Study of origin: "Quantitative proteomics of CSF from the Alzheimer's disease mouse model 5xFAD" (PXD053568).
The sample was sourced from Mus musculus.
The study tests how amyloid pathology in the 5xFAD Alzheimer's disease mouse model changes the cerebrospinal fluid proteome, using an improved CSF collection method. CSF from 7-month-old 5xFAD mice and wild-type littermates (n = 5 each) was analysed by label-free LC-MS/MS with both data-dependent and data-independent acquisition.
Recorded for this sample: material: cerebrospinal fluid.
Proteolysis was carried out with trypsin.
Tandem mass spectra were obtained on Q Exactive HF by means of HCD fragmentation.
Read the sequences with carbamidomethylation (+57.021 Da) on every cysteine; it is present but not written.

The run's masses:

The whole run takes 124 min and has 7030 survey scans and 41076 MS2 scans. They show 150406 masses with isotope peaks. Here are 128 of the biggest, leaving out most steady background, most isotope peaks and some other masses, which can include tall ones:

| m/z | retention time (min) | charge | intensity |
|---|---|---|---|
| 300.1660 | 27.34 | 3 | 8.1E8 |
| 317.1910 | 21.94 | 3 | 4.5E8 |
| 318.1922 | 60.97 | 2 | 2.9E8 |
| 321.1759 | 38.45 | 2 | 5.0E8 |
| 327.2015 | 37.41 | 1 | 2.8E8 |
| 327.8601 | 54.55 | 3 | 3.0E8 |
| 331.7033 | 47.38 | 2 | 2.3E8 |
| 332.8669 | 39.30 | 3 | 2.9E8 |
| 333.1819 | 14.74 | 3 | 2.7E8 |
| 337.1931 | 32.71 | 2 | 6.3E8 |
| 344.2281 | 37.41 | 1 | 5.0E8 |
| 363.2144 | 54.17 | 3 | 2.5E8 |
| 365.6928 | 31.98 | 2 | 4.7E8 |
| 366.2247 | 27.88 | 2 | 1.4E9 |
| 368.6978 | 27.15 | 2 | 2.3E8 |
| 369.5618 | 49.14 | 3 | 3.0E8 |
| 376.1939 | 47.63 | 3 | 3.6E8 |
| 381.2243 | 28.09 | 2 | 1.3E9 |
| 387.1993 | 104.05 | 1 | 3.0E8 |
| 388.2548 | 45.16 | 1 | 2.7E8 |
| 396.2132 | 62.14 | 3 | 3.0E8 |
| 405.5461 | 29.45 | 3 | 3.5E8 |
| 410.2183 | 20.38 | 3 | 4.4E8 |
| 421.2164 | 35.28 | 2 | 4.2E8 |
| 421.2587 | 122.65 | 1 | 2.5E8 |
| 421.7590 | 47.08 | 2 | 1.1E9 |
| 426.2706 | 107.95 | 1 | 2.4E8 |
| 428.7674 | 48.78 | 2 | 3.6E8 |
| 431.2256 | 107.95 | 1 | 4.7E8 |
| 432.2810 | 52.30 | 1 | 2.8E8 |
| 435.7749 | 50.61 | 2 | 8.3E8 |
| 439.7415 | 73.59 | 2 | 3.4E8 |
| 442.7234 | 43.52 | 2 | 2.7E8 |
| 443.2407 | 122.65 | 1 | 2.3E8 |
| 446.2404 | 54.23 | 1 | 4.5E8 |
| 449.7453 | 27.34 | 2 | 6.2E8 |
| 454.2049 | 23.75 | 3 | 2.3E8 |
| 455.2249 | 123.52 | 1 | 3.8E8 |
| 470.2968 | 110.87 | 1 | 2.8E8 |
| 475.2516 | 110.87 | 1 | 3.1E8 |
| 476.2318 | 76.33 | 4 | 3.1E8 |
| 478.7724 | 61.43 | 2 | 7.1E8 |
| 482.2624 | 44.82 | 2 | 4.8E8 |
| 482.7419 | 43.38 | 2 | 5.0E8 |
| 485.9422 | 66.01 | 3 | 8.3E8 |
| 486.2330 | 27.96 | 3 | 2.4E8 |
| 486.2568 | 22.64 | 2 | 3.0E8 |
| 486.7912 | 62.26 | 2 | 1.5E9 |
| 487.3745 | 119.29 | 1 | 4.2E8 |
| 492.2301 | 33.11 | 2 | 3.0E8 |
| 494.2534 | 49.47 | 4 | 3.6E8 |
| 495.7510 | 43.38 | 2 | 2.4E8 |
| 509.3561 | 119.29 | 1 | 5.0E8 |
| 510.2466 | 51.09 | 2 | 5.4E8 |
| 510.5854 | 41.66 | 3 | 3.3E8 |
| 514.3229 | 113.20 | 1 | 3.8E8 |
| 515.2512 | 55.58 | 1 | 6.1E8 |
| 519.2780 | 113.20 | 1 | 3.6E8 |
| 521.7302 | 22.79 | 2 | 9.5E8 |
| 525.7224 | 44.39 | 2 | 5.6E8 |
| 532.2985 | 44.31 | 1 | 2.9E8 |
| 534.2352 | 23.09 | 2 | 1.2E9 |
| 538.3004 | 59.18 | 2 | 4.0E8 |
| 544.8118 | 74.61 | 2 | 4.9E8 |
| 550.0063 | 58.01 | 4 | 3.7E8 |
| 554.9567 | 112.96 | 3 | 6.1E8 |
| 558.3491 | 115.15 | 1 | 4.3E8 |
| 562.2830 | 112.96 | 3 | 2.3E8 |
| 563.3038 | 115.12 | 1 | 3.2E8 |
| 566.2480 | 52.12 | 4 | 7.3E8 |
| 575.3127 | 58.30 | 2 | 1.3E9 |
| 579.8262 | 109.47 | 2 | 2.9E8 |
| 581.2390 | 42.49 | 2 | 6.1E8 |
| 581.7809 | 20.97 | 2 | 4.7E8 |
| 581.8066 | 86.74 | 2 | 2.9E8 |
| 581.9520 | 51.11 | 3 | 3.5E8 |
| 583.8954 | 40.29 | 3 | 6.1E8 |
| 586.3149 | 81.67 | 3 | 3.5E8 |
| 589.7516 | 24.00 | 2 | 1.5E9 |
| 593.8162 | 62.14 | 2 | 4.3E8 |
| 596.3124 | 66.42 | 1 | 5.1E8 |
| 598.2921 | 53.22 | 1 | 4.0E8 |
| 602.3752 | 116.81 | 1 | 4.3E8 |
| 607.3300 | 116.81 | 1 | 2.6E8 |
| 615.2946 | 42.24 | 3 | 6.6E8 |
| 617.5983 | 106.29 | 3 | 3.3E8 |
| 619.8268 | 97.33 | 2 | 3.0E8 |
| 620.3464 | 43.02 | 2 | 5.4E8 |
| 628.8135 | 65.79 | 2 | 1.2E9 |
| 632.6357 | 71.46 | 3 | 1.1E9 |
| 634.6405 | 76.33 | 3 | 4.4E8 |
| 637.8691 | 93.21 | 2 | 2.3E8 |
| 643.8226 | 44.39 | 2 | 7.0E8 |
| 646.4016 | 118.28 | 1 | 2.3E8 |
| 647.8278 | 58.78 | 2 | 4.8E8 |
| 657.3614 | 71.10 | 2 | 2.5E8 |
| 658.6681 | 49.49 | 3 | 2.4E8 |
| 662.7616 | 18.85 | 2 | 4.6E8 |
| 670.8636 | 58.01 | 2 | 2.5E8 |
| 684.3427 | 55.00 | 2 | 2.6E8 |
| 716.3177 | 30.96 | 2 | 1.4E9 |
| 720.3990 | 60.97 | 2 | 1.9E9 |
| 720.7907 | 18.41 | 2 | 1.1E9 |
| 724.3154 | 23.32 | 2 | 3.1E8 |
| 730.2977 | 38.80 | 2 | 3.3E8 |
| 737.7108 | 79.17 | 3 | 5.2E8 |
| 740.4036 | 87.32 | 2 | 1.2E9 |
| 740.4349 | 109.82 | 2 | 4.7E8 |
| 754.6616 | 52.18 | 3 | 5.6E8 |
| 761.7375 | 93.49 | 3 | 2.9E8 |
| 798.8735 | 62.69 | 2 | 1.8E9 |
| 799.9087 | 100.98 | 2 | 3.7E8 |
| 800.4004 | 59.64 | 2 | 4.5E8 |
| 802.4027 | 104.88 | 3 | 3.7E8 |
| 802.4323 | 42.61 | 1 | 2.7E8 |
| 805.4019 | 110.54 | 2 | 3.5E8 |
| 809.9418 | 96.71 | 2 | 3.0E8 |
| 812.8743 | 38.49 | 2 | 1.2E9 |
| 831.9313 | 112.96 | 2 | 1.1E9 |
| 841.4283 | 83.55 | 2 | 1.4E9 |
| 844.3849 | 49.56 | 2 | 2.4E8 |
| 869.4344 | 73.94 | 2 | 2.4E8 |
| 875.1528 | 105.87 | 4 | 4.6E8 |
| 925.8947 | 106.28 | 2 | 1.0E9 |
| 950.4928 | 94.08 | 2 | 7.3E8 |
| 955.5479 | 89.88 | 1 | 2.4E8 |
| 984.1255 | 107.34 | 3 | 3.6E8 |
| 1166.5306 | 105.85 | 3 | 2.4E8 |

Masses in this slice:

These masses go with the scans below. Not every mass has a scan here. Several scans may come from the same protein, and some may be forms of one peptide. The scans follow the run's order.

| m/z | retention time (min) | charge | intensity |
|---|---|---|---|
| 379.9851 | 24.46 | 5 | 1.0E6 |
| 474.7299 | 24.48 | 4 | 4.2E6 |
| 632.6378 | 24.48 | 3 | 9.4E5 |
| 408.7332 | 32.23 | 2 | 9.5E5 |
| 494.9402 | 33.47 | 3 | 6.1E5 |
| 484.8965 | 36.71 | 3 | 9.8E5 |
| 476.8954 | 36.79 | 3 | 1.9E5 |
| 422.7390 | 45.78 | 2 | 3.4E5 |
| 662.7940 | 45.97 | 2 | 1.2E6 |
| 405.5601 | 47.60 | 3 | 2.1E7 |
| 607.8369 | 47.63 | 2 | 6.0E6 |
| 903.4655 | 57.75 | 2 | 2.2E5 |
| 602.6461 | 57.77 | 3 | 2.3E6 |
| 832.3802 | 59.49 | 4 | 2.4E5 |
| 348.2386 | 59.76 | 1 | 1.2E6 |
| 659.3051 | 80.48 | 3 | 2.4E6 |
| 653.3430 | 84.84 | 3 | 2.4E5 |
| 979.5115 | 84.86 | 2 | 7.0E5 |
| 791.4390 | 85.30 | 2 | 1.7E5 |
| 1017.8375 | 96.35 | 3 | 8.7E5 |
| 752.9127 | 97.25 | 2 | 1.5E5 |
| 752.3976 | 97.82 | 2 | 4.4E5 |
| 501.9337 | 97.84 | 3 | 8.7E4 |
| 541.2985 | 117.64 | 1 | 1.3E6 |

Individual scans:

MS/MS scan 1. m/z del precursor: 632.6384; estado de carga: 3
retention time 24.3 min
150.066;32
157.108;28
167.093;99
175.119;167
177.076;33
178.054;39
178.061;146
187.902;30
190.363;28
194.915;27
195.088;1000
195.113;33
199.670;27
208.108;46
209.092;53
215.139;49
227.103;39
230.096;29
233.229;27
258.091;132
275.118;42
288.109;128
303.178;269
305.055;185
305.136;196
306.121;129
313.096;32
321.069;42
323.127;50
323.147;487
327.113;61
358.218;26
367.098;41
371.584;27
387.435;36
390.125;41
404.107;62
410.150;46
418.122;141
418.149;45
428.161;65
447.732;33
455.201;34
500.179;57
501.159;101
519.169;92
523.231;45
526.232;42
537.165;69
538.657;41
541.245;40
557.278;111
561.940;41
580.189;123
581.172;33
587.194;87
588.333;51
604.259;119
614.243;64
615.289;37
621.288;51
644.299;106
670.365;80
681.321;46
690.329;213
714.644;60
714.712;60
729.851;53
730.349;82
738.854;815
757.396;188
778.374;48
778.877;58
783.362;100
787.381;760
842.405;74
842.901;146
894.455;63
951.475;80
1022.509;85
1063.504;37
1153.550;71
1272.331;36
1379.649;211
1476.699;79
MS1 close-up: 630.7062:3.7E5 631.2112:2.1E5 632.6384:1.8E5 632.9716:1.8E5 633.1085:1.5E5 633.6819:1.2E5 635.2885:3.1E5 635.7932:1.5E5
Peptide call: GHQPPPEMAGHSLASSHR
Match confidence: confident
From: Calsyntenin-3 (Clstn3, Q99JH7)
Assignments:
- y1, 175.119
- y5, 557.278
- y6, 670.365
- y7, 757.396
- y8, 894.455
- y8 2+, 447.732
- y9, 951.475
- y10, 1022.509
- y11, 1153.550
- y13, 1379.649
- y13 2+, 690.329
- y14, 1476.699
- y14 2+, 738.854
- y15 2+, 787.381
- b2, 195.088
- b3, 323.147
- y1-H2O, 157.108
- y13-H2O 2+, 681.321
- y14-H2O 2+, 729.851
- y14-NH3 2+, 730.349
- y15-H2O 2+, 778.374
- y16-H2O 2+, 842.405
- y16-NH3 2+, 842.901
- b2-H2O, 177.076
- b3-H2O, 305.136
- b3-NH3, 306.121
- a2, 167.093
- internal PP, 195.113
- internal PE-H2O, 209.092
- internal PE, 227.103
- internal PPEMA, 526.232
- y15-H2O 2+ M+1, 778.877

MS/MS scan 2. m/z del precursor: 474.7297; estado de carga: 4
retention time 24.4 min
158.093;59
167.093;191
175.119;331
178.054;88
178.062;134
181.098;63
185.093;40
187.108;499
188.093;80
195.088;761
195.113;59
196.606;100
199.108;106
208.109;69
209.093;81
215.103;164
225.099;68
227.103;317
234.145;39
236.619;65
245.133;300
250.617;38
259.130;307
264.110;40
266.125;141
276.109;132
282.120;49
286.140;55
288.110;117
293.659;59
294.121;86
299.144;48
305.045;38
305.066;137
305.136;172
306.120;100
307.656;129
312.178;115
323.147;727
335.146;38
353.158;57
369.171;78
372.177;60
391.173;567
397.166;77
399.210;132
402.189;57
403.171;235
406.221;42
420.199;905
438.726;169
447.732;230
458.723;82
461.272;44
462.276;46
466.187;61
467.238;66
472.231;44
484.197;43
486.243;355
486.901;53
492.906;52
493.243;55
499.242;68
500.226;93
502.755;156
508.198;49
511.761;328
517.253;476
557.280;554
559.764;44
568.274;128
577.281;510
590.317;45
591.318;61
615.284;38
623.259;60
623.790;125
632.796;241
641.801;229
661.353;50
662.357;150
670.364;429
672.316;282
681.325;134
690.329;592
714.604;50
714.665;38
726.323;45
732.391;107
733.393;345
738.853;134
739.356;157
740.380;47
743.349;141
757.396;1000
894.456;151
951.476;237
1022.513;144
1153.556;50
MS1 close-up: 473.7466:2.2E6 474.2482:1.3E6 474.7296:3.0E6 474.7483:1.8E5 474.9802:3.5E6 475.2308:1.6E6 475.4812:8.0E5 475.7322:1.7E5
The same neutral mass as scan 1, at another charge and at about the same time. The peaks in common include scan 1's y7, y8, y8 2+, y9, y10, y11, y13 2+ and y14 2+.
Peptide call: GHQPPPEMAGHSLASSHR
Match confidence: confident
From: Calsyntenin-3 (Clstn3, Q99JH7)
Assignments:
- y1, 175.119
- y2, 312.178
- y3, 399.210
- y4, 486.243
- y5, 557.280
- y6, 670.364
- y7, 757.396
- y8, 894.456
- y8 2+, 447.732
- y9, 951.476
- y10, 1022.513
- y10 2+, 511.761
- y11, 1153.556
- y11 2+, 577.281
- y12 2+, 641.801
- y13 2+, 690.329
- y14 2+, 738.853
- y14 3+, 492.906
- b2, 195.088
- b3, 323.147
- b4, 420.199
- b5, 517.253
- b5 2+, 259.130
- b6 2+, 307.656
- b7, 743.349
- b7 2+, 372.177
- y1-NH3, 158.093
- y8-H2O 2+, 438.726
- y9-H2O 2+, 467.238
- y10-H2O 2+, 502.755
- y11-H2O 2+, 568.274
- y12-H2O 2+, 632.796
- y13-H2O 2+, 681.325
- b3-H2O, 305.136
- b3-NH3, 306.120
- b4-H2O, 402.189
- b4-NH3, 403.171
- b5-H2O, 499.242
- b5-NH3, 500.226
- b5-NH3 2+, 250.617
- b6-NH3 2+, 299.144
- b7-NH3, 726.323
- a2, 167.093
- internal PP, 195.113
- internal PE-CO, 199.108
- internal PE-H2O, 209.093
- internal HS, 225.099
- internal PE, 227.103
- internal GHS-H2O, 264.110
- internal HQ, 266.125
- internal GHS, 282.120
- internal AGHS, 353.158
- internal MAGH, 397.166
- internal PEMAGH, 623.259
- y14 3+ M+1, 493.243
- y14 2+ M+1, 739.356
Probable co-eluting peptide: DVAAEAGVSK (2+), giving b2 215.103, y2 234.145, b3 286.140, y5 461.272, y6 590.317, y7 661.353, y8 732.391

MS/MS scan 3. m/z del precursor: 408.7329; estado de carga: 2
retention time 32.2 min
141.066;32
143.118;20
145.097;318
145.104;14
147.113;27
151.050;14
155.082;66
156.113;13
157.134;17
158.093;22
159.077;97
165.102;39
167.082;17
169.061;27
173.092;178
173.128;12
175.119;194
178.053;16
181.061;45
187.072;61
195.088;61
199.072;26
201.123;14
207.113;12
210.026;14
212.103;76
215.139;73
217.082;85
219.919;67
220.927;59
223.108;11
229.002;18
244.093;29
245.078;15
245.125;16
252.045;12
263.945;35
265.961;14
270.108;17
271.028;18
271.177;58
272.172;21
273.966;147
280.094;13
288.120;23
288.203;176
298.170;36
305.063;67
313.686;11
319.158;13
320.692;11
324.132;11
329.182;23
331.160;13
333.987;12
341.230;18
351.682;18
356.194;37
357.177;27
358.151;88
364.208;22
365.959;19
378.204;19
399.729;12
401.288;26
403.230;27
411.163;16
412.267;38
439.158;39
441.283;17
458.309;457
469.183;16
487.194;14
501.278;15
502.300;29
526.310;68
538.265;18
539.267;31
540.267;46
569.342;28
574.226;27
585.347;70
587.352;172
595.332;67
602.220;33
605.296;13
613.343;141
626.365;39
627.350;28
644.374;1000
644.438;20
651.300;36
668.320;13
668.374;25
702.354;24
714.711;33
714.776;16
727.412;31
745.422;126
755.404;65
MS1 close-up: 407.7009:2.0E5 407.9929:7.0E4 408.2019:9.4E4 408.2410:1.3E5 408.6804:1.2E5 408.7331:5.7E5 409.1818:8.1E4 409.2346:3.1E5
Peptide call: ATGEGLIR
Match confidence: confident
From: Calsyntenin-3 (Clstn3, Q99JH7)
Assignments:
- y1, 175.119
- y2, 288.203
- y3, 401.288
- y4, 458.309
- y5, 587.352
- y6, 644.374
- y7, 745.422
- b2, 173.092
- y1-NH3, 158.093
- y2-NH3, 271.177
- y4-NH3, 441.283
- y5-H2O, 569.342
- y6-H2O, 626.365
- y6-NH3, 627.350
- y6-H2O 2+, 313.686
- y7-H2O, 727.412
- y7-H2O 2+, 364.208
- b2-H2O, 155.082
- b3-H2O, 212.103
- a2, 145.097
- parent-H2O 2+, 399.729
- internal TG-H2O, 141.066
- internal TG, 159.077
- internal GE-H2O, 169.061
- internal GE, 187.072
- internal GEG, 244.093
- internal TGE-H2O, 270.108
- internal TGE, 288.120
- internal GEGL, 357.177

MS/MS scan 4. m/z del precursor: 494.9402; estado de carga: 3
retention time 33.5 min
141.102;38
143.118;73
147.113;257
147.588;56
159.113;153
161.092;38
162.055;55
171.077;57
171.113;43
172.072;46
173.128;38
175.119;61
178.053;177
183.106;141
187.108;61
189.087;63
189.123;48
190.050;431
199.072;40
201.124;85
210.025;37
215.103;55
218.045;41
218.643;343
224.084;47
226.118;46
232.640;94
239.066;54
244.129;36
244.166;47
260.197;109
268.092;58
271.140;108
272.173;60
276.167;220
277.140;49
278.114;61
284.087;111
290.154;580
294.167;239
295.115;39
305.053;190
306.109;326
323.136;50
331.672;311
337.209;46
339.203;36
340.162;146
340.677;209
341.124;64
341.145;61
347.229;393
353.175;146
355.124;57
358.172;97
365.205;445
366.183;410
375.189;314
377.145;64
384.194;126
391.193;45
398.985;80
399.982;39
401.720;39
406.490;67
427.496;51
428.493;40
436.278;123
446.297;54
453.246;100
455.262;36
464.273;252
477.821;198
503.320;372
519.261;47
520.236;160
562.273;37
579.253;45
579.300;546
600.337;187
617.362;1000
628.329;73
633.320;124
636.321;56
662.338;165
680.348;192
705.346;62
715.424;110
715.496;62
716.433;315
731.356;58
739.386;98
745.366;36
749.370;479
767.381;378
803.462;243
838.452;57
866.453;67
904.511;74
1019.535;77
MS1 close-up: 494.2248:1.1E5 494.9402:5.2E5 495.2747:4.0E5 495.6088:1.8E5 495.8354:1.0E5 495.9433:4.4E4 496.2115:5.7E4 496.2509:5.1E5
Peptide call: RHAVDTSVNGVSIK
Match confidence: confident
From: Inter-alpha-trypsin inhibitor heavy chain H1 (Itih1, Q61702)
Assignments:
- y1, 147.113
- y2, 260.197
- y3, 347.229
- y4, 446.297
- y5, 503.320
- y6, 617.362
- y7, 716.433
- y8, 803.462
- y9, 904.511
- y10, 1019.535
- b2, 294.167
- b2 2+, 147.588
- b3, 365.205
- b3 2+, 183.106
- b4, 464.273
- b4 2+, 232.640
- b5, 579.300
- b5 2+, 290.154
- b6, 680.348
- b6 2+, 340.677
- b7, 767.381
- b7 2+, 384.194
- b8, 866.453
- b10 2+, 519.261
- y6-NH3, 600.337
- b2-NH3, 277.140
- b5-NH3, 562.273
- b6-H2O, 662.338
- b6-H2O 2+, 331.672
- b7-H2O, 749.370
- b7-H2O 2+, 375.189
- a3, 337.209
- a4, 436.278
- a7, 739.386
- a8, 838.452
- internal AV-CO, 143.118
- internal SV-CO, 159.113
- internal TS-CO, 161.092
- internal TS-H2O, 171.077
- internal AV, 171.113
- internal NG, 172.072
- internal SI-CO, 173.128
- internal SV, 187.108
- internal TS, 189.087
- internal SI, 201.124
- internal VD, 215.103
- internal GVS-H2O, 226.118
- internal GVS, 244.129
- internal VNG, 271.140
- internal SVNG, 358.172

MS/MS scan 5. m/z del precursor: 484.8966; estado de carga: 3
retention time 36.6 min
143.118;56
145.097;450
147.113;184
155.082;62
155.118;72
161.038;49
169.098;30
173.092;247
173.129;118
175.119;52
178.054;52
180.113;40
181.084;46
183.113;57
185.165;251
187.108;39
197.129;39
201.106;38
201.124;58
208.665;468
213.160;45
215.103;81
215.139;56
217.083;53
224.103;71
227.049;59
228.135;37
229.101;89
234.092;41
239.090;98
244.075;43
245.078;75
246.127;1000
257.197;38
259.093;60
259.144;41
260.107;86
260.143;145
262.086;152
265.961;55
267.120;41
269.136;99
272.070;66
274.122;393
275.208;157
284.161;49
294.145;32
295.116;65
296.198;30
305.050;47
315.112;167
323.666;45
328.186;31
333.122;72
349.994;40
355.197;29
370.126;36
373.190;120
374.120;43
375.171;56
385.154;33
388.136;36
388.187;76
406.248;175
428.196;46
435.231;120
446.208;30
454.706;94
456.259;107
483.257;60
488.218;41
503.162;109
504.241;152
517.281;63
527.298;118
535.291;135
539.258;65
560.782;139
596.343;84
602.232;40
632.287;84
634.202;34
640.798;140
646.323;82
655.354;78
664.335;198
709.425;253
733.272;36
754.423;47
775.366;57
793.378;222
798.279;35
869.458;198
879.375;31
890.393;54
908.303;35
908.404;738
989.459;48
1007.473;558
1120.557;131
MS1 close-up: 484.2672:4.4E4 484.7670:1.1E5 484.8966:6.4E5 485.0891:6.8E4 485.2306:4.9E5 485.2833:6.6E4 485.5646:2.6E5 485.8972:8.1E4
Peptide call: ATCLVDEEEMKK
Match confidence: confident
From: Inter-alpha-trypsin inhibitor heavy chain H1 (Itih1, Q61702)
Assignments:
- y1, 147.113
- y2, 275.208
- y3, 406.248
- y4, 535.291
- y5, 664.335
- y6, 793.378
- y7, 908.404
- y7 2+, 454.706
- y8, 1007.473
- y8 2+, 504.241
- y9, 1120.557
- y9 2+, 560.782
- y10 2+, 640.798
- b2, 173.092
- b3, 333.122
- b4, 446.208
- y2-H2O, 257.197
- y4-H2O, 517.281
- y4-H2O 2+, 259.144
- y5-H2O, 646.323
- y5-H2O 2+, 323.666
- y6-H2O, 775.366
- y6-H2O 2+, 388.187
- y7-H2O, 890.393
- y8-H2O, 989.459
- y10-NH3 2+, 632.287
- b2-H2O, 155.082
- b3-H2O, 315.112
- b4-H2O, 428.196
- a2, 145.097
- internal LV-CO, 185.165
- internal VD-CO, 187.108
- internal LV, 213.160
- internal VD, 215.103
- internal DE-CO, 217.083
- internal TC-CO, 234.092
- internal TC-H2O, 244.075
- internal DE, 245.078
- internal CL-CO, 246.127
- internal EE, 259.093
- internal MK, 260.143
- internal TC, 262.086
- internal CL, 274.122
- internal LVD, 328.186
- internal EEE-H2O, 370.126
- internal CLV, 373.190
- internal DEE, 374.120
- internal TCL, 375.171
- internal EEE, 388.136
- internal CLVD, 488.218
- internal DEEE, 503.162

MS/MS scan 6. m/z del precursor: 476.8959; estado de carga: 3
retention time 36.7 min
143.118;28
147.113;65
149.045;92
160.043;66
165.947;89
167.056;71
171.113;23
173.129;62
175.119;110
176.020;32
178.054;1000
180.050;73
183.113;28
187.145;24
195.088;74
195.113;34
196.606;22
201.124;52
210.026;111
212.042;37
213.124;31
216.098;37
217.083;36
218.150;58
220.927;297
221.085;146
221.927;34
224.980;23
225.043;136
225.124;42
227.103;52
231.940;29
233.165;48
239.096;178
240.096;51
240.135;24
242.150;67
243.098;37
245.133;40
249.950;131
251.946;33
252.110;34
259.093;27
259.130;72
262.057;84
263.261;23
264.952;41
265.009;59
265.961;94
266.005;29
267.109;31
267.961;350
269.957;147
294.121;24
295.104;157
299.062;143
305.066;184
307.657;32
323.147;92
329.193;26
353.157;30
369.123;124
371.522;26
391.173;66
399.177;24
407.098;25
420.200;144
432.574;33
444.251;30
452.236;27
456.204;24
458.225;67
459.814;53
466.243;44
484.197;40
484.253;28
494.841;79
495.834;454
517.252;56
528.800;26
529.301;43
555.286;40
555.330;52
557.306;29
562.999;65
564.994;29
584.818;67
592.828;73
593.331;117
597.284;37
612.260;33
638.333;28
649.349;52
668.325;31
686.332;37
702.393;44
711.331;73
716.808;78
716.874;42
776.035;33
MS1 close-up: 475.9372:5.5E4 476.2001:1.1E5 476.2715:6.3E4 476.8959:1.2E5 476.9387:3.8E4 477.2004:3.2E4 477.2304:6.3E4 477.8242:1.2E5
Against scan 2, the neutral mass is about 467.22 Da lighter. Shared peaks include scan 2's b2, b3, b4, b5, b5 2+ and b6 2+. Moved by the same mass: that scan's y9 to 484.253 (y5 here), y10 to 555.286 (y6 here), y11 to 686.332 (y7 here).
Peptide call: GHQPPPEMAGHSLA
Match confidence: fairly confident
From: Calsyntenin-3 (Clstn3, Q99JH7)
Assignments:
- y5, 484.253
- y6, 555.286
- y7, 686.332
- b2, 195.088
- b3, 323.147
- b4, 420.200
- b5, 517.252
- b5 2+, 259.130
- b6 2+, 307.657
- y5-H2O, 466.243
- y7-H2O, 668.325
- b6-NH3, 597.284

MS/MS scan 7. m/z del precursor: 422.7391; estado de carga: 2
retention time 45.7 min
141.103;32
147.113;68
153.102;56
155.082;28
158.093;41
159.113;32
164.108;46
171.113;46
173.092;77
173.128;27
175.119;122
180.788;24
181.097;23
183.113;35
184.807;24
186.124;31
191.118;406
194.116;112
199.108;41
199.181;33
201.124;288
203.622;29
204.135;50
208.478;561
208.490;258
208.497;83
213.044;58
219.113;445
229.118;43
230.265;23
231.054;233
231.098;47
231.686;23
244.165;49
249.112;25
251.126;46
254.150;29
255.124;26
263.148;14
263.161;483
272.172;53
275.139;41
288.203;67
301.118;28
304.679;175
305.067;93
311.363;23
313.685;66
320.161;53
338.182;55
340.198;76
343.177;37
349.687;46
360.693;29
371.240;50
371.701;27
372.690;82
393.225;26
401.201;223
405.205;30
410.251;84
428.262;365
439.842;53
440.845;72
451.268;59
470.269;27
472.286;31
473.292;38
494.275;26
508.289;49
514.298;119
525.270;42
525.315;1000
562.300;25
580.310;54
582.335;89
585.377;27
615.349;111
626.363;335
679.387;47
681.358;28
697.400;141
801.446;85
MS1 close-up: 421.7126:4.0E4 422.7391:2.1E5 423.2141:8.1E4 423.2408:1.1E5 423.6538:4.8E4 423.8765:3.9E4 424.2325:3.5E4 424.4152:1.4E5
Peptide call: FATPGVRP
Match confidence: confident
From: Calsyntenin-3 (Clstn3, Q99JH7)
Assignments:
- y2, 272.172
- y3, 371.240
- y4, 428.262
- y5, 525.315
- y5 2+, 263.161
- y6, 626.363
- y6 2+, 313.685
- y7, 697.400
- b2, 219.113
- b3, 320.161
- y4-H2O, 410.251
- y5-NH3, 508.289
- y6-H2O 2+, 304.679
- y7-H2O, 679.387
- y7-H2O 2+, 340.198
- a2, 191.118
- internal PG, 155.082
- internal TP-CO, 171.113
- internal AT, 173.092
- internal TP-H2O, 181.097
- internal TP, 199.108
- internal PGV, 254.150

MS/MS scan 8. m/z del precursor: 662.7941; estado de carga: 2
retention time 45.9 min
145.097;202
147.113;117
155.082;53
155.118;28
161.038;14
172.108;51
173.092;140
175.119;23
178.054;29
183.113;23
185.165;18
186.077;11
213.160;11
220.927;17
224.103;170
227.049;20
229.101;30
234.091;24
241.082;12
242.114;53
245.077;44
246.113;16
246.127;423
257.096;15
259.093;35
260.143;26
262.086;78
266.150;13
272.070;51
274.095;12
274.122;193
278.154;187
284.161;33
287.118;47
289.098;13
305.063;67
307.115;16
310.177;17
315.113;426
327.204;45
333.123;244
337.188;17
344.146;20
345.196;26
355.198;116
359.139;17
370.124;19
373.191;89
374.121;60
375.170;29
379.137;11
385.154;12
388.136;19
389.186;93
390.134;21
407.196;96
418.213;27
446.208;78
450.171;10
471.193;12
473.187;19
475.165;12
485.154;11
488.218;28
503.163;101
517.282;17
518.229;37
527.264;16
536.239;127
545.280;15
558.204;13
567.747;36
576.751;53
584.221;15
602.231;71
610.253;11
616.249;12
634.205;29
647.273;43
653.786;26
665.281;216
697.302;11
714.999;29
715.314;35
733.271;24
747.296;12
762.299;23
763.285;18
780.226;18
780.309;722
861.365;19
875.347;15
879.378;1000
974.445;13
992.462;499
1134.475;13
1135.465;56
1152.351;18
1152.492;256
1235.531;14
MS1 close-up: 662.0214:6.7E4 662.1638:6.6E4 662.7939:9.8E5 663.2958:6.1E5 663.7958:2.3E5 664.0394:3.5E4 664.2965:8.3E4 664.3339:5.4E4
Against scan 5, the neutral mass is about 128.09 Da lighter. The peaks in common include scan 5's b2, b3, b4 and y1. Moved by the same mass: scan 5's y3 to 278.154 (y2 here), y4 to 407.196 (y3 here), y5 to 536.239 (y4 here), y6 to 665.281 (y5 here), y7 to 780.309 (y6 here).
Peptide call: ATCLVDEEEMK
Match confidence: confident
From: Inter-alpha-trypsin inhibitor heavy chain H1 (Itih1, Q61702)
Assignments:
- y1, 147.113
- y2, 278.154
- y3, 407.196
- y4, 536.239
- y5, 665.281
- y6, 780.309
- y7, 879.378
- y8, 992.462
- y9, 1152.492
- y9 2+, 576.751
- b2, 173.092
- b3, 333.123
- b4, 446.208
- b5, 545.280
- y2-H2O, 260.143
- y3-H2O, 389.186
- y4-H2O, 518.229
- y5-H2O, 647.273
- y6-H2O, 762.299
- y6-NH3, 763.285
- y7-H2O, 861.365
- y8-H2O, 974.445
- y8-NH3 2+, 488.218
- y9-H2O, 1134.475
- y9-NH3, 1135.465
- y9-H2O 2+, 567.747
- y10-H2O, 1235.531
- b2-H2O, 155.082
- b3-H2O, 315.113
- b5-H2O, 527.264
- a2, 145.097
- a4, 418.213
- a5, 517.282
- parent-H2O 2+, 653.786
- internal LV-CO, 185.165
- internal LV, 213.160
- internal TC-CO, 234.091
- internal EE-H2O, 241.082
- internal DE, 245.077
- internal CL-CO, 246.127
- internal EE, 259.093
- internal TC, 262.086
- internal CL, 274.122
- internal VDE, 344.146
- internal EEE-H2O, 370.124
- internal CLV, 373.191
- internal DEE, 374.121
- internal TCL, 375.170
- internal EEE, 388.136
- internal EEM, 390.134
- internal VDEE, 473.187
- internal DEEE, 503.163

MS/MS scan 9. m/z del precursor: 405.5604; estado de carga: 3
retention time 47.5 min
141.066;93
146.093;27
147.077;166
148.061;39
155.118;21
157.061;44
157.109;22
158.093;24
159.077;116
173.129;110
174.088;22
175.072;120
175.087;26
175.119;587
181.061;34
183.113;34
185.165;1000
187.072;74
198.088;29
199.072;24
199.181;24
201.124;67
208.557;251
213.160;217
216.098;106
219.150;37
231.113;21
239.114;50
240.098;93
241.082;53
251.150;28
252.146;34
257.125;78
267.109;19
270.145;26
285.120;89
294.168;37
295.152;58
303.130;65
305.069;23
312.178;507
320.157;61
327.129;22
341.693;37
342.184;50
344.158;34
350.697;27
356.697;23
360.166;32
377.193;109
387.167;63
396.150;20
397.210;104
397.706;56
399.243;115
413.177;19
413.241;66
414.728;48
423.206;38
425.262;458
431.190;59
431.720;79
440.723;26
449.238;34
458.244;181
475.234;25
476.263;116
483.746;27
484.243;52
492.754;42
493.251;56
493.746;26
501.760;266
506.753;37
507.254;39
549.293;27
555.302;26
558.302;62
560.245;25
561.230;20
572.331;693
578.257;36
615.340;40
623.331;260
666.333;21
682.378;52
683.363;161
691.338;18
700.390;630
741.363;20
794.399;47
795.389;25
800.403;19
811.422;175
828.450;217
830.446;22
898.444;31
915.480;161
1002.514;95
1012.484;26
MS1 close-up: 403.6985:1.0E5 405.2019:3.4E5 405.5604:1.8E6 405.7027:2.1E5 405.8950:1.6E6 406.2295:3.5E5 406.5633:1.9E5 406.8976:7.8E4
Peptide call: VLSSQQFLHR
Match confidence: confident
From: Calsyntenin-3 (Clstn3, Q99JH7)
Assignments:
- y1, 175.119
- y2, 312.178
- y3, 425.262
- y4, 572.331
- y5, 700.390
- y5 2+, 350.697
- y6, 828.450
- y6 2+, 414.728
- y7, 915.480
- y7 2+, 458.244
- y8, 1002.514
- y8 2+, 501.760
- y9 2+, 558.302
- b2, 213.160
- y1-H2O, 157.109
- y1-NH3, 158.093
- y2-H2O, 294.168
- y2-NH3, 295.152
- y4-NH3, 555.302
- y5-NH3, 683.363
- y5-NH3 2+, 342.184
- y6-NH3, 811.422
- y7-H2O 2+, 449.238
- y8-H2O 2+, 492.754
- y8-NH3 2+, 493.251
- y9-H2O 2+, 549.293
- a2, 185.165
- internal SS-CO, 147.077
- internal SS-H2O, 157.061
- internal LS-CO, 173.129
- internal SS, 175.072
- internal LS-H2O, 183.113
- internal SQ-H2O, 198.088
- internal LS, 201.124
- internal SQ, 216.098
- internal LH, 251.150
- internal QQ, 257.125
- internal SSQ-H2O, 285.120
- internal SSQ, 303.130
- internal SQQ, 344.158
- internal SSQQ, 431.190

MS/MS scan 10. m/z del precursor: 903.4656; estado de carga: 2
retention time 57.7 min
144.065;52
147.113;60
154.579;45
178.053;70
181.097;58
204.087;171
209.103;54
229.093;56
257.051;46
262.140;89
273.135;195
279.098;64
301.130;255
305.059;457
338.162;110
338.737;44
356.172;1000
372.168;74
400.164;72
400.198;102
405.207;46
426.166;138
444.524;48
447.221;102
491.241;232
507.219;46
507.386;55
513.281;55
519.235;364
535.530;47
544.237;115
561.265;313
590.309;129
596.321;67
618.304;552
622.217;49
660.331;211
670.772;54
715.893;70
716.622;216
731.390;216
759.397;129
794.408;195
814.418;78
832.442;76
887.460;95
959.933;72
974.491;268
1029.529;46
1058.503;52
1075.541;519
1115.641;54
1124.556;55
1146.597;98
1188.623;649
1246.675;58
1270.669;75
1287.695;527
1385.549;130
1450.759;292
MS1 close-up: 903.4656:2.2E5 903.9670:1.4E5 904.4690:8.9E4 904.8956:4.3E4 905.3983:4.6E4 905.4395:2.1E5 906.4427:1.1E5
Peptide call: FAHYVITSQVVNNADK
Match confidence: confident
From: Inter-alpha-trypsin inhibitor heavy chain H1 (Itih1, Q61702)
Assignments:
- y1, 147.113
- y2, 262.140
- y4, 447.221
- y5, 561.265
- y6, 660.331
- y7, 759.397
- y8, 887.460
- y9, 974.491
- y10, 1075.541
- y11, 1188.623
- y12, 1287.695
- y13, 1450.759
- y14 2+, 794.408
- b3, 356.172
- b4, 519.235
- b5, 618.304
- b6, 731.390
- b7, 832.442
- b10, 1146.597
- y5-NH3, 544.237
- y12-NH3, 1270.669
- b3-H2O, 338.162
- b7-H2O, 814.418
- a4, 491.241
- a5, 590.309
- internal AH, 209.103
- internal NN, 229.093
- internal HY-CO, 273.135
- internal HY, 301.130
- internal AHY, 372.168
- internal HYV, 400.198
- internal HYVI, 513.281

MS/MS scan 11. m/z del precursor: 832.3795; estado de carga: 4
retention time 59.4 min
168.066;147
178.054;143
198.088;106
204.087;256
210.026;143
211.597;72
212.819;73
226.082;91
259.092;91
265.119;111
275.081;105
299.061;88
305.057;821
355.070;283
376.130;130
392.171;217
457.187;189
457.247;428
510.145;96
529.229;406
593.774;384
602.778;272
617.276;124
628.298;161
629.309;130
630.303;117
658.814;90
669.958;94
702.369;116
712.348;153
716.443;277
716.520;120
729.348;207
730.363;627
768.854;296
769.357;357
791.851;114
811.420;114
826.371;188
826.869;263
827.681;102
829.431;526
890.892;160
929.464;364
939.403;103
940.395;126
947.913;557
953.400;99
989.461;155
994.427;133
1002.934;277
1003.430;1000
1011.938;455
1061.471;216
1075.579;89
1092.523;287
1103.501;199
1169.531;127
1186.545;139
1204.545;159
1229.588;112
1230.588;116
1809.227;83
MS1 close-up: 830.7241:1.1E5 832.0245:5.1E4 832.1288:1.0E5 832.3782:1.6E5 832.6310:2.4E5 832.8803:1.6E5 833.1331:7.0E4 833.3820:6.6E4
Peptide call: KEEETIVCNTVQNEDGYSHYSLTVHGCR with an M+1 precursor
Match confidence: confident
From: Calsyntenin-3 (Clstn3, Q99JH7)
Assignments:
- y3, 392.171
- y4, 529.229
- y4 2+, 265.119
- y5, 628.298
- y6, 729.348
- y8, 929.464
- y9, 1092.523
- y10, 1229.588
- y11 2+, 658.814
- y13 2+, 768.854
- y14 2+, 826.371
- y15 2+, 890.892
- y16 2+, 947.913
- y17 2+, 1011.938
- y18 2+, 1061.471
- b5, 617.276
- b6, 730.363
- b7, 829.431
- b8, 989.461
- b9, 1103.501
- b10, 1204.545
- b10 2+, 602.778
- y16-NH3 2+, 939.403
- y17-H2O 2+, 1002.934
- y17-NH3 2+, 1003.430
- b6-H2O, 712.348
- b7-H2O, 811.420
- b10-H2O, 1186.545
- b10-H2O 2+, 593.774
- a6, 702.369
- internal EE, 259.092
- internal CN, 275.081
- internal CNT, 376.130
- y13 2+ M+1, 769.357
- y14 2+ M+1, 826.869
- y10 M+1, 1230.588

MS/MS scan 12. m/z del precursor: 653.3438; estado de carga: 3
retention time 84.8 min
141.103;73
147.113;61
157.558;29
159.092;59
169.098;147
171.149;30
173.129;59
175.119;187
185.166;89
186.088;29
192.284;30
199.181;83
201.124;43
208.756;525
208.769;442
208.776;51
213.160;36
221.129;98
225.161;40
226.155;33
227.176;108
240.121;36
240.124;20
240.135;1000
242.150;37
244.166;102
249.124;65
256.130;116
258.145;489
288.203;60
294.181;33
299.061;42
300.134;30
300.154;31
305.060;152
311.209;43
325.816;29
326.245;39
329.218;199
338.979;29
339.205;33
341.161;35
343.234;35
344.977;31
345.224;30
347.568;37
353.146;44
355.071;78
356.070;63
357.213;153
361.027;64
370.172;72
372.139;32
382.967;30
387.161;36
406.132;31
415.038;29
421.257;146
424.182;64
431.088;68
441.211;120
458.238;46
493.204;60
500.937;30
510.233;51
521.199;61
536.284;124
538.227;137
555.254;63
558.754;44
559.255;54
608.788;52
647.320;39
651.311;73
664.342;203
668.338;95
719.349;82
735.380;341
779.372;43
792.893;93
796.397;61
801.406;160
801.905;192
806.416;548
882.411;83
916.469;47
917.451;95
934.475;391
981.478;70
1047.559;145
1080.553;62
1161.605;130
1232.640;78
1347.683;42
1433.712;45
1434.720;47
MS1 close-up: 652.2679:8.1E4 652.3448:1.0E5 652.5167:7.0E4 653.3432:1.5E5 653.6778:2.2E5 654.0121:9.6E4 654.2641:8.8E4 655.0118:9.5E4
Peptide call: GSLVPASNANLQAAQDFVR
Match confidence: confident
From: Inter-alpha-trypsin inhibitor heavy chain H1 (Itih1, Q61702)
Assignments:
- y1, 175.119
- y3, 421.257
- y4, 536.284
- y5, 664.342
- y6, 735.380
- y7, 806.416
- y8, 934.475
- y9, 1047.559
- y10, 1161.605
- y11, 1232.640
- y13, 1433.712
- y15 2+, 801.406
- b3, 258.145
- b4, 357.213
- y5-NH3, 647.320
- y8-H2O, 916.469
- y8-NH3, 917.451
- y15-NH3 2+, 792.893
- b3-H2O, 240.135
- b4-H2O, 339.205
- a4, 329.218
- internal PA-CO, 141.103
- internal PA, 169.098
- internal SL-CO, 173.129
- internal LV-CO, 185.166
- internal NA, 186.088
- internal SL, 201.124
- internal LV, 213.160
- internal LQ, 242.150
- internal PAS, 256.130
- internal PASN, 370.172
- internal SNAN, 387.161
- internal PASNA, 441.211
- internal PASNAN, 555.254
- y15 2+ M+1, 801.905
- y13 M+1, 1434.720

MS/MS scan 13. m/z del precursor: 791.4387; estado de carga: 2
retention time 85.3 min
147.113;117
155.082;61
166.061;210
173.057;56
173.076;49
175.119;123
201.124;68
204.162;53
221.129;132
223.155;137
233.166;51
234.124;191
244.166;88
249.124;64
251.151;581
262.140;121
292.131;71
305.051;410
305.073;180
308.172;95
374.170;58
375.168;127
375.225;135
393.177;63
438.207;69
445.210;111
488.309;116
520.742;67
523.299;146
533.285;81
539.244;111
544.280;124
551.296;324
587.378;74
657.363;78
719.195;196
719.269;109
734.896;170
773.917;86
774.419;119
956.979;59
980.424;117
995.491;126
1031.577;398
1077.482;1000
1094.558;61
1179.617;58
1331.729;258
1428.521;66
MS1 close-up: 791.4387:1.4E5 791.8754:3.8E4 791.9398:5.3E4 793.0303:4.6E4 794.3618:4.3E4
Peptide call: LHGSGVPFEAVILDK
Match confidence: confident
From: Calsyntenin-3 (Clstn3, Q99JH7)
Assignments:
- y1, 147.113
- y2, 262.140
- y3, 375.225
- y4, 488.309
- y5, 587.378
- y9, 1031.577
- y13, 1331.729
- y14 2+, 734.896
- b2, 251.151
- b3, 308.172
- b6, 551.296
- b10, 995.491
- b11, 1094.558
- y13-H2O 2+, 657.363
- b6-H2O, 533.285
- a2, 223.155
- a6, 523.299
- internal PFE, 374.170
- internal PFEA, 445.210
- internal PFEAV, 544.280

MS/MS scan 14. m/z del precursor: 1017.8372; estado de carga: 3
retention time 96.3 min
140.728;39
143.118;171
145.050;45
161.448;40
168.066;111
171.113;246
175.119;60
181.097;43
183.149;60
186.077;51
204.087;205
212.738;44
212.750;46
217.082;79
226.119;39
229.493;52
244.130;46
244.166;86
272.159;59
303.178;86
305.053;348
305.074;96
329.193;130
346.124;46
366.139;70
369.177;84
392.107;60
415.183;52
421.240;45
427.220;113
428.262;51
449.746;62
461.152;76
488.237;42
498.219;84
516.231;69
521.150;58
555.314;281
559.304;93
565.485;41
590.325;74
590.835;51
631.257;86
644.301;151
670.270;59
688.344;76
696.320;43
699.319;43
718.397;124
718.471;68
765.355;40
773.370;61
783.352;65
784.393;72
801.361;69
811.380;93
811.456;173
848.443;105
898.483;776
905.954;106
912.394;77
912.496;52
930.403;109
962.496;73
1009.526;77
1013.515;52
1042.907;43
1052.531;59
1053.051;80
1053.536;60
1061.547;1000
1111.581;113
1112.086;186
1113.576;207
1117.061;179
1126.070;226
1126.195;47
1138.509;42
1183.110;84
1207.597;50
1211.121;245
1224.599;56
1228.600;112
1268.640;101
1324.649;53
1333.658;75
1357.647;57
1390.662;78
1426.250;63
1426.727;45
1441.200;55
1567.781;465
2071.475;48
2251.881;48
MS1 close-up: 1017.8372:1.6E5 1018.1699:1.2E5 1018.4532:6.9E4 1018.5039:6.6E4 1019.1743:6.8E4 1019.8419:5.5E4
Peptide call: GLTDEDGLEPTIDKPLEDSQPLEMVGPR
Match confidence: confident
From: Inter-alpha-trypsin inhibitor heavy chain H1 (Itih1, Q61702)
Assignments:
- y1, 175.119
- y3, 329.193
- y4, 428.262
- y5, 559.304
- y6, 688.344
- y8, 898.483
- y8 2+, 449.746
- y10, 1113.576
- y11, 1228.600
- y12, 1357.647
- y14, 1567.781
- y14 2+, 784.393
- y15 2+, 848.443
- y16 2+, 905.954
- y17 2+, 962.496
- y19 2+, 1061.547
- y20 2+, 1126.070
- y22 2+, 1211.121
- y23 2+, 1268.640
- y26 2+, 1441.200
- b2, 171.113
- b3, 272.159
- b5, 516.231
- b6, 631.257
- b8, 801.361
- b9, 930.403
- b26 2+, 1390.662
- y20-H2O 2+, 1117.061
- y24-NH3 2+, 1324.649
- b4-H2O, 369.177
- b5-H2O, 498.219
- b7-H2O, 670.270
- b8-H2O, 783.352
- b9-H2O, 912.394
- a2, 143.118
- a3, 244.166
- a5, 488.237
- a8, 773.370
- internal TD, 217.082
- internal QP, 226.119
- internal DK, 244.130
- internal TDE, 346.124
- internal EDGL, 415.183
- internal PTID, 427.220
- internal TDED, 461.152
- internal PTIDK, 555.314

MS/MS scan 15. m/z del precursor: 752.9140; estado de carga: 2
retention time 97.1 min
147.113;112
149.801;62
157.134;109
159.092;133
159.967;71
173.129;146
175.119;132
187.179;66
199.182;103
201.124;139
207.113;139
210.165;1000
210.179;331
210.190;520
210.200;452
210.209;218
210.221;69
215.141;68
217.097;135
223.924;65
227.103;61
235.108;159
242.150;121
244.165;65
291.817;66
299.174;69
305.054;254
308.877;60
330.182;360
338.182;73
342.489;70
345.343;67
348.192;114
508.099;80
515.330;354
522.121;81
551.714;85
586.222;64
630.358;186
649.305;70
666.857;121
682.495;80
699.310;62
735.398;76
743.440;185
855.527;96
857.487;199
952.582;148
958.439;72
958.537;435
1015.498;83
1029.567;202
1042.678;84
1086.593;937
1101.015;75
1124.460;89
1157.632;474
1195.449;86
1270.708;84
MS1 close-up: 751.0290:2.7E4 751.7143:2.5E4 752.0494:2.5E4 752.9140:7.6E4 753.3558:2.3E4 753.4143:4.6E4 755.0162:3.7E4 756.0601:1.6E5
Peptide call: FSLAGATNLN[+0.9840]GGLLR
Match confidence: confident
From: Inter-alpha-trypsin inhibitor heavy chain H1 (Itih1, Q61702)
Assignments:
- y1, 175.119
- y5, 515.330
- y6, 630.358
- y7, 743.440
- y8, 857.487
- y9, 958.537
- y10, 1029.567
- y11, 1086.593
- y12, 1157.632
- y13, 1270.708
- b2, 235.108
- b3, 348.192
- b2-H2O, 217.097
- b3-H2O, 330.182
- a2, 207.113
- internal SL-CO, 173.129
- internal SL, 201.124
- internal LAG, 242.150

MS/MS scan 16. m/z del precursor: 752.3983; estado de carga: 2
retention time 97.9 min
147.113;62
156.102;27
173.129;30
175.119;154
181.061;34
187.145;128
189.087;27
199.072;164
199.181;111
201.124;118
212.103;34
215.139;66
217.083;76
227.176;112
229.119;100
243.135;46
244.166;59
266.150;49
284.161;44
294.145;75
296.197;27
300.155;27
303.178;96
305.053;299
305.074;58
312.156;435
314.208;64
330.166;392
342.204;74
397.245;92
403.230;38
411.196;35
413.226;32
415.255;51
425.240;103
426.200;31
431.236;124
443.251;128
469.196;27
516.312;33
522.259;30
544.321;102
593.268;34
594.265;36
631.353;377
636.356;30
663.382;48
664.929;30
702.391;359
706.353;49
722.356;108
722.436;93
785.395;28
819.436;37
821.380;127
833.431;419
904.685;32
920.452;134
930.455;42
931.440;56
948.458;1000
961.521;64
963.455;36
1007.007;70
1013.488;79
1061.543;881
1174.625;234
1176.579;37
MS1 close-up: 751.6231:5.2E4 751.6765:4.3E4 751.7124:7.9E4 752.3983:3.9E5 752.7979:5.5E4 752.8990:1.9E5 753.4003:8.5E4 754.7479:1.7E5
Peptide call: ESLLLDMASLQQR
Match confidence: confident
From: Calsyntenin-3 (Clstn3, Q99JH7)
Assignments:
- y1, 175.119
- y2, 303.178
- y3, 431.236
- y4, 544.321
- y5, 631.353
- y6, 702.391
- y7, 833.431
- y8, 948.458
- y9, 1061.543
- y10, 1174.625
- b2, 217.083
- b3, 330.166
- b4, 443.251
- y3-H2O, 413.226
- y8-H2O, 930.455
- b2-H2O, 199.072
- b3-H2O, 312.156
- b4-H2O, 425.240
- a2, 189.087
- a4, 415.255
- internal SL-CO, 173.129
- internal LL-CO, 199.181
- internal SL, 201.124
- internal LL, 227.176
- internal LD, 229.119
- internal SLL-H2O, 296.197
- internal SLL, 314.208
- internal LLD, 342.204

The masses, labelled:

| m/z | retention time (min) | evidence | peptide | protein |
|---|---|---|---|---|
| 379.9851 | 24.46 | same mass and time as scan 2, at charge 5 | GHQPPPEMAGHSLASSHR | Clstn3 |
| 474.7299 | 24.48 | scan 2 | GHQPPPEMAGHSLASSHR | Clstn3 |
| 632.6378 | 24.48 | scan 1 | GHQPPPEMAGHSLASSHR | Clstn3 |
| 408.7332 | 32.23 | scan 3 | ATGEGLIR | Clstn3 |
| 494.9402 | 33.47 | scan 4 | RHAVDTSVNGVSIK | Itih1 |
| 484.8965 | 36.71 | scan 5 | ATCLVDEEEMKK | Itih1 |
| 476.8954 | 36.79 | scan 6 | GHQPPPEMAGHSLA | Clstn3 |
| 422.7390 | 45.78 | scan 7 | FATPGVRP | Clstn3 |
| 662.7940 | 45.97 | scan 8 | ATCLVDEEEMK | Itih1 |
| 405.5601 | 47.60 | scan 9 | VLSSQQFLHR | Clstn3 |
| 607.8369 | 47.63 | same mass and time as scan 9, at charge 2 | VLSSQQFLHR | Clstn3 |
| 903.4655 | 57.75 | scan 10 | FAHYVITSQVVNNADK | Itih1 |
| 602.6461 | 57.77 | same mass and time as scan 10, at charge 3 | FAHYVITSQVVNNADK | Itih1 |
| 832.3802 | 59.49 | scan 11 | KEEETIVCNTVQNEDGYSHYSLTVHGCR with an M+1 precursor | Clstn3 |
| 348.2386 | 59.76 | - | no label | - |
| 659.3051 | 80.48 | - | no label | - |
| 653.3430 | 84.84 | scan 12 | GSLVPASNANLQAAQDFVR | Itih1 |
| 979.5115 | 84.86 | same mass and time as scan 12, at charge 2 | GSLVPASNANLQAAQDFVR | Itih1 |
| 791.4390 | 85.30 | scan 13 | LHGSGVPFEAVILDK | Clstn3 |
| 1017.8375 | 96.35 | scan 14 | GLTDEDGLEPTIDKPLEDSQPLEMVGPR | Itih1 |
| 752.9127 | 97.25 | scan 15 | FSLAGATNLN[+0.9840]GGLLR | Itih1 |
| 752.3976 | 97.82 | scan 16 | ESLLLDMASLQQR | Clstn3 |
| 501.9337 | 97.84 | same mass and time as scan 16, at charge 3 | ESLLLDMASLQQR | Clstn3 |
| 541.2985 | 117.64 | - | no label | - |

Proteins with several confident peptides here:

- Scans 1, 2, 3, 6, 7, 9, 11, 13 and 16: 8 peptides of Calsyntenin-3 (Clstn3, Q99JH7). These scans cover residues 70-92, 391-418, 601-608, 722-734 and 813-840 of its 956 residues.
- Scans 4, 5, 8, 10, 12, 14 and 15: 7 peptides of Inter-alpha-trypsin inhibitor heavy chain H1 (Itih1, Q61702). These scans cover residues 38-51, 63-78, 339-357, 359-373, 535-546 and 610-637 of its 907 residues.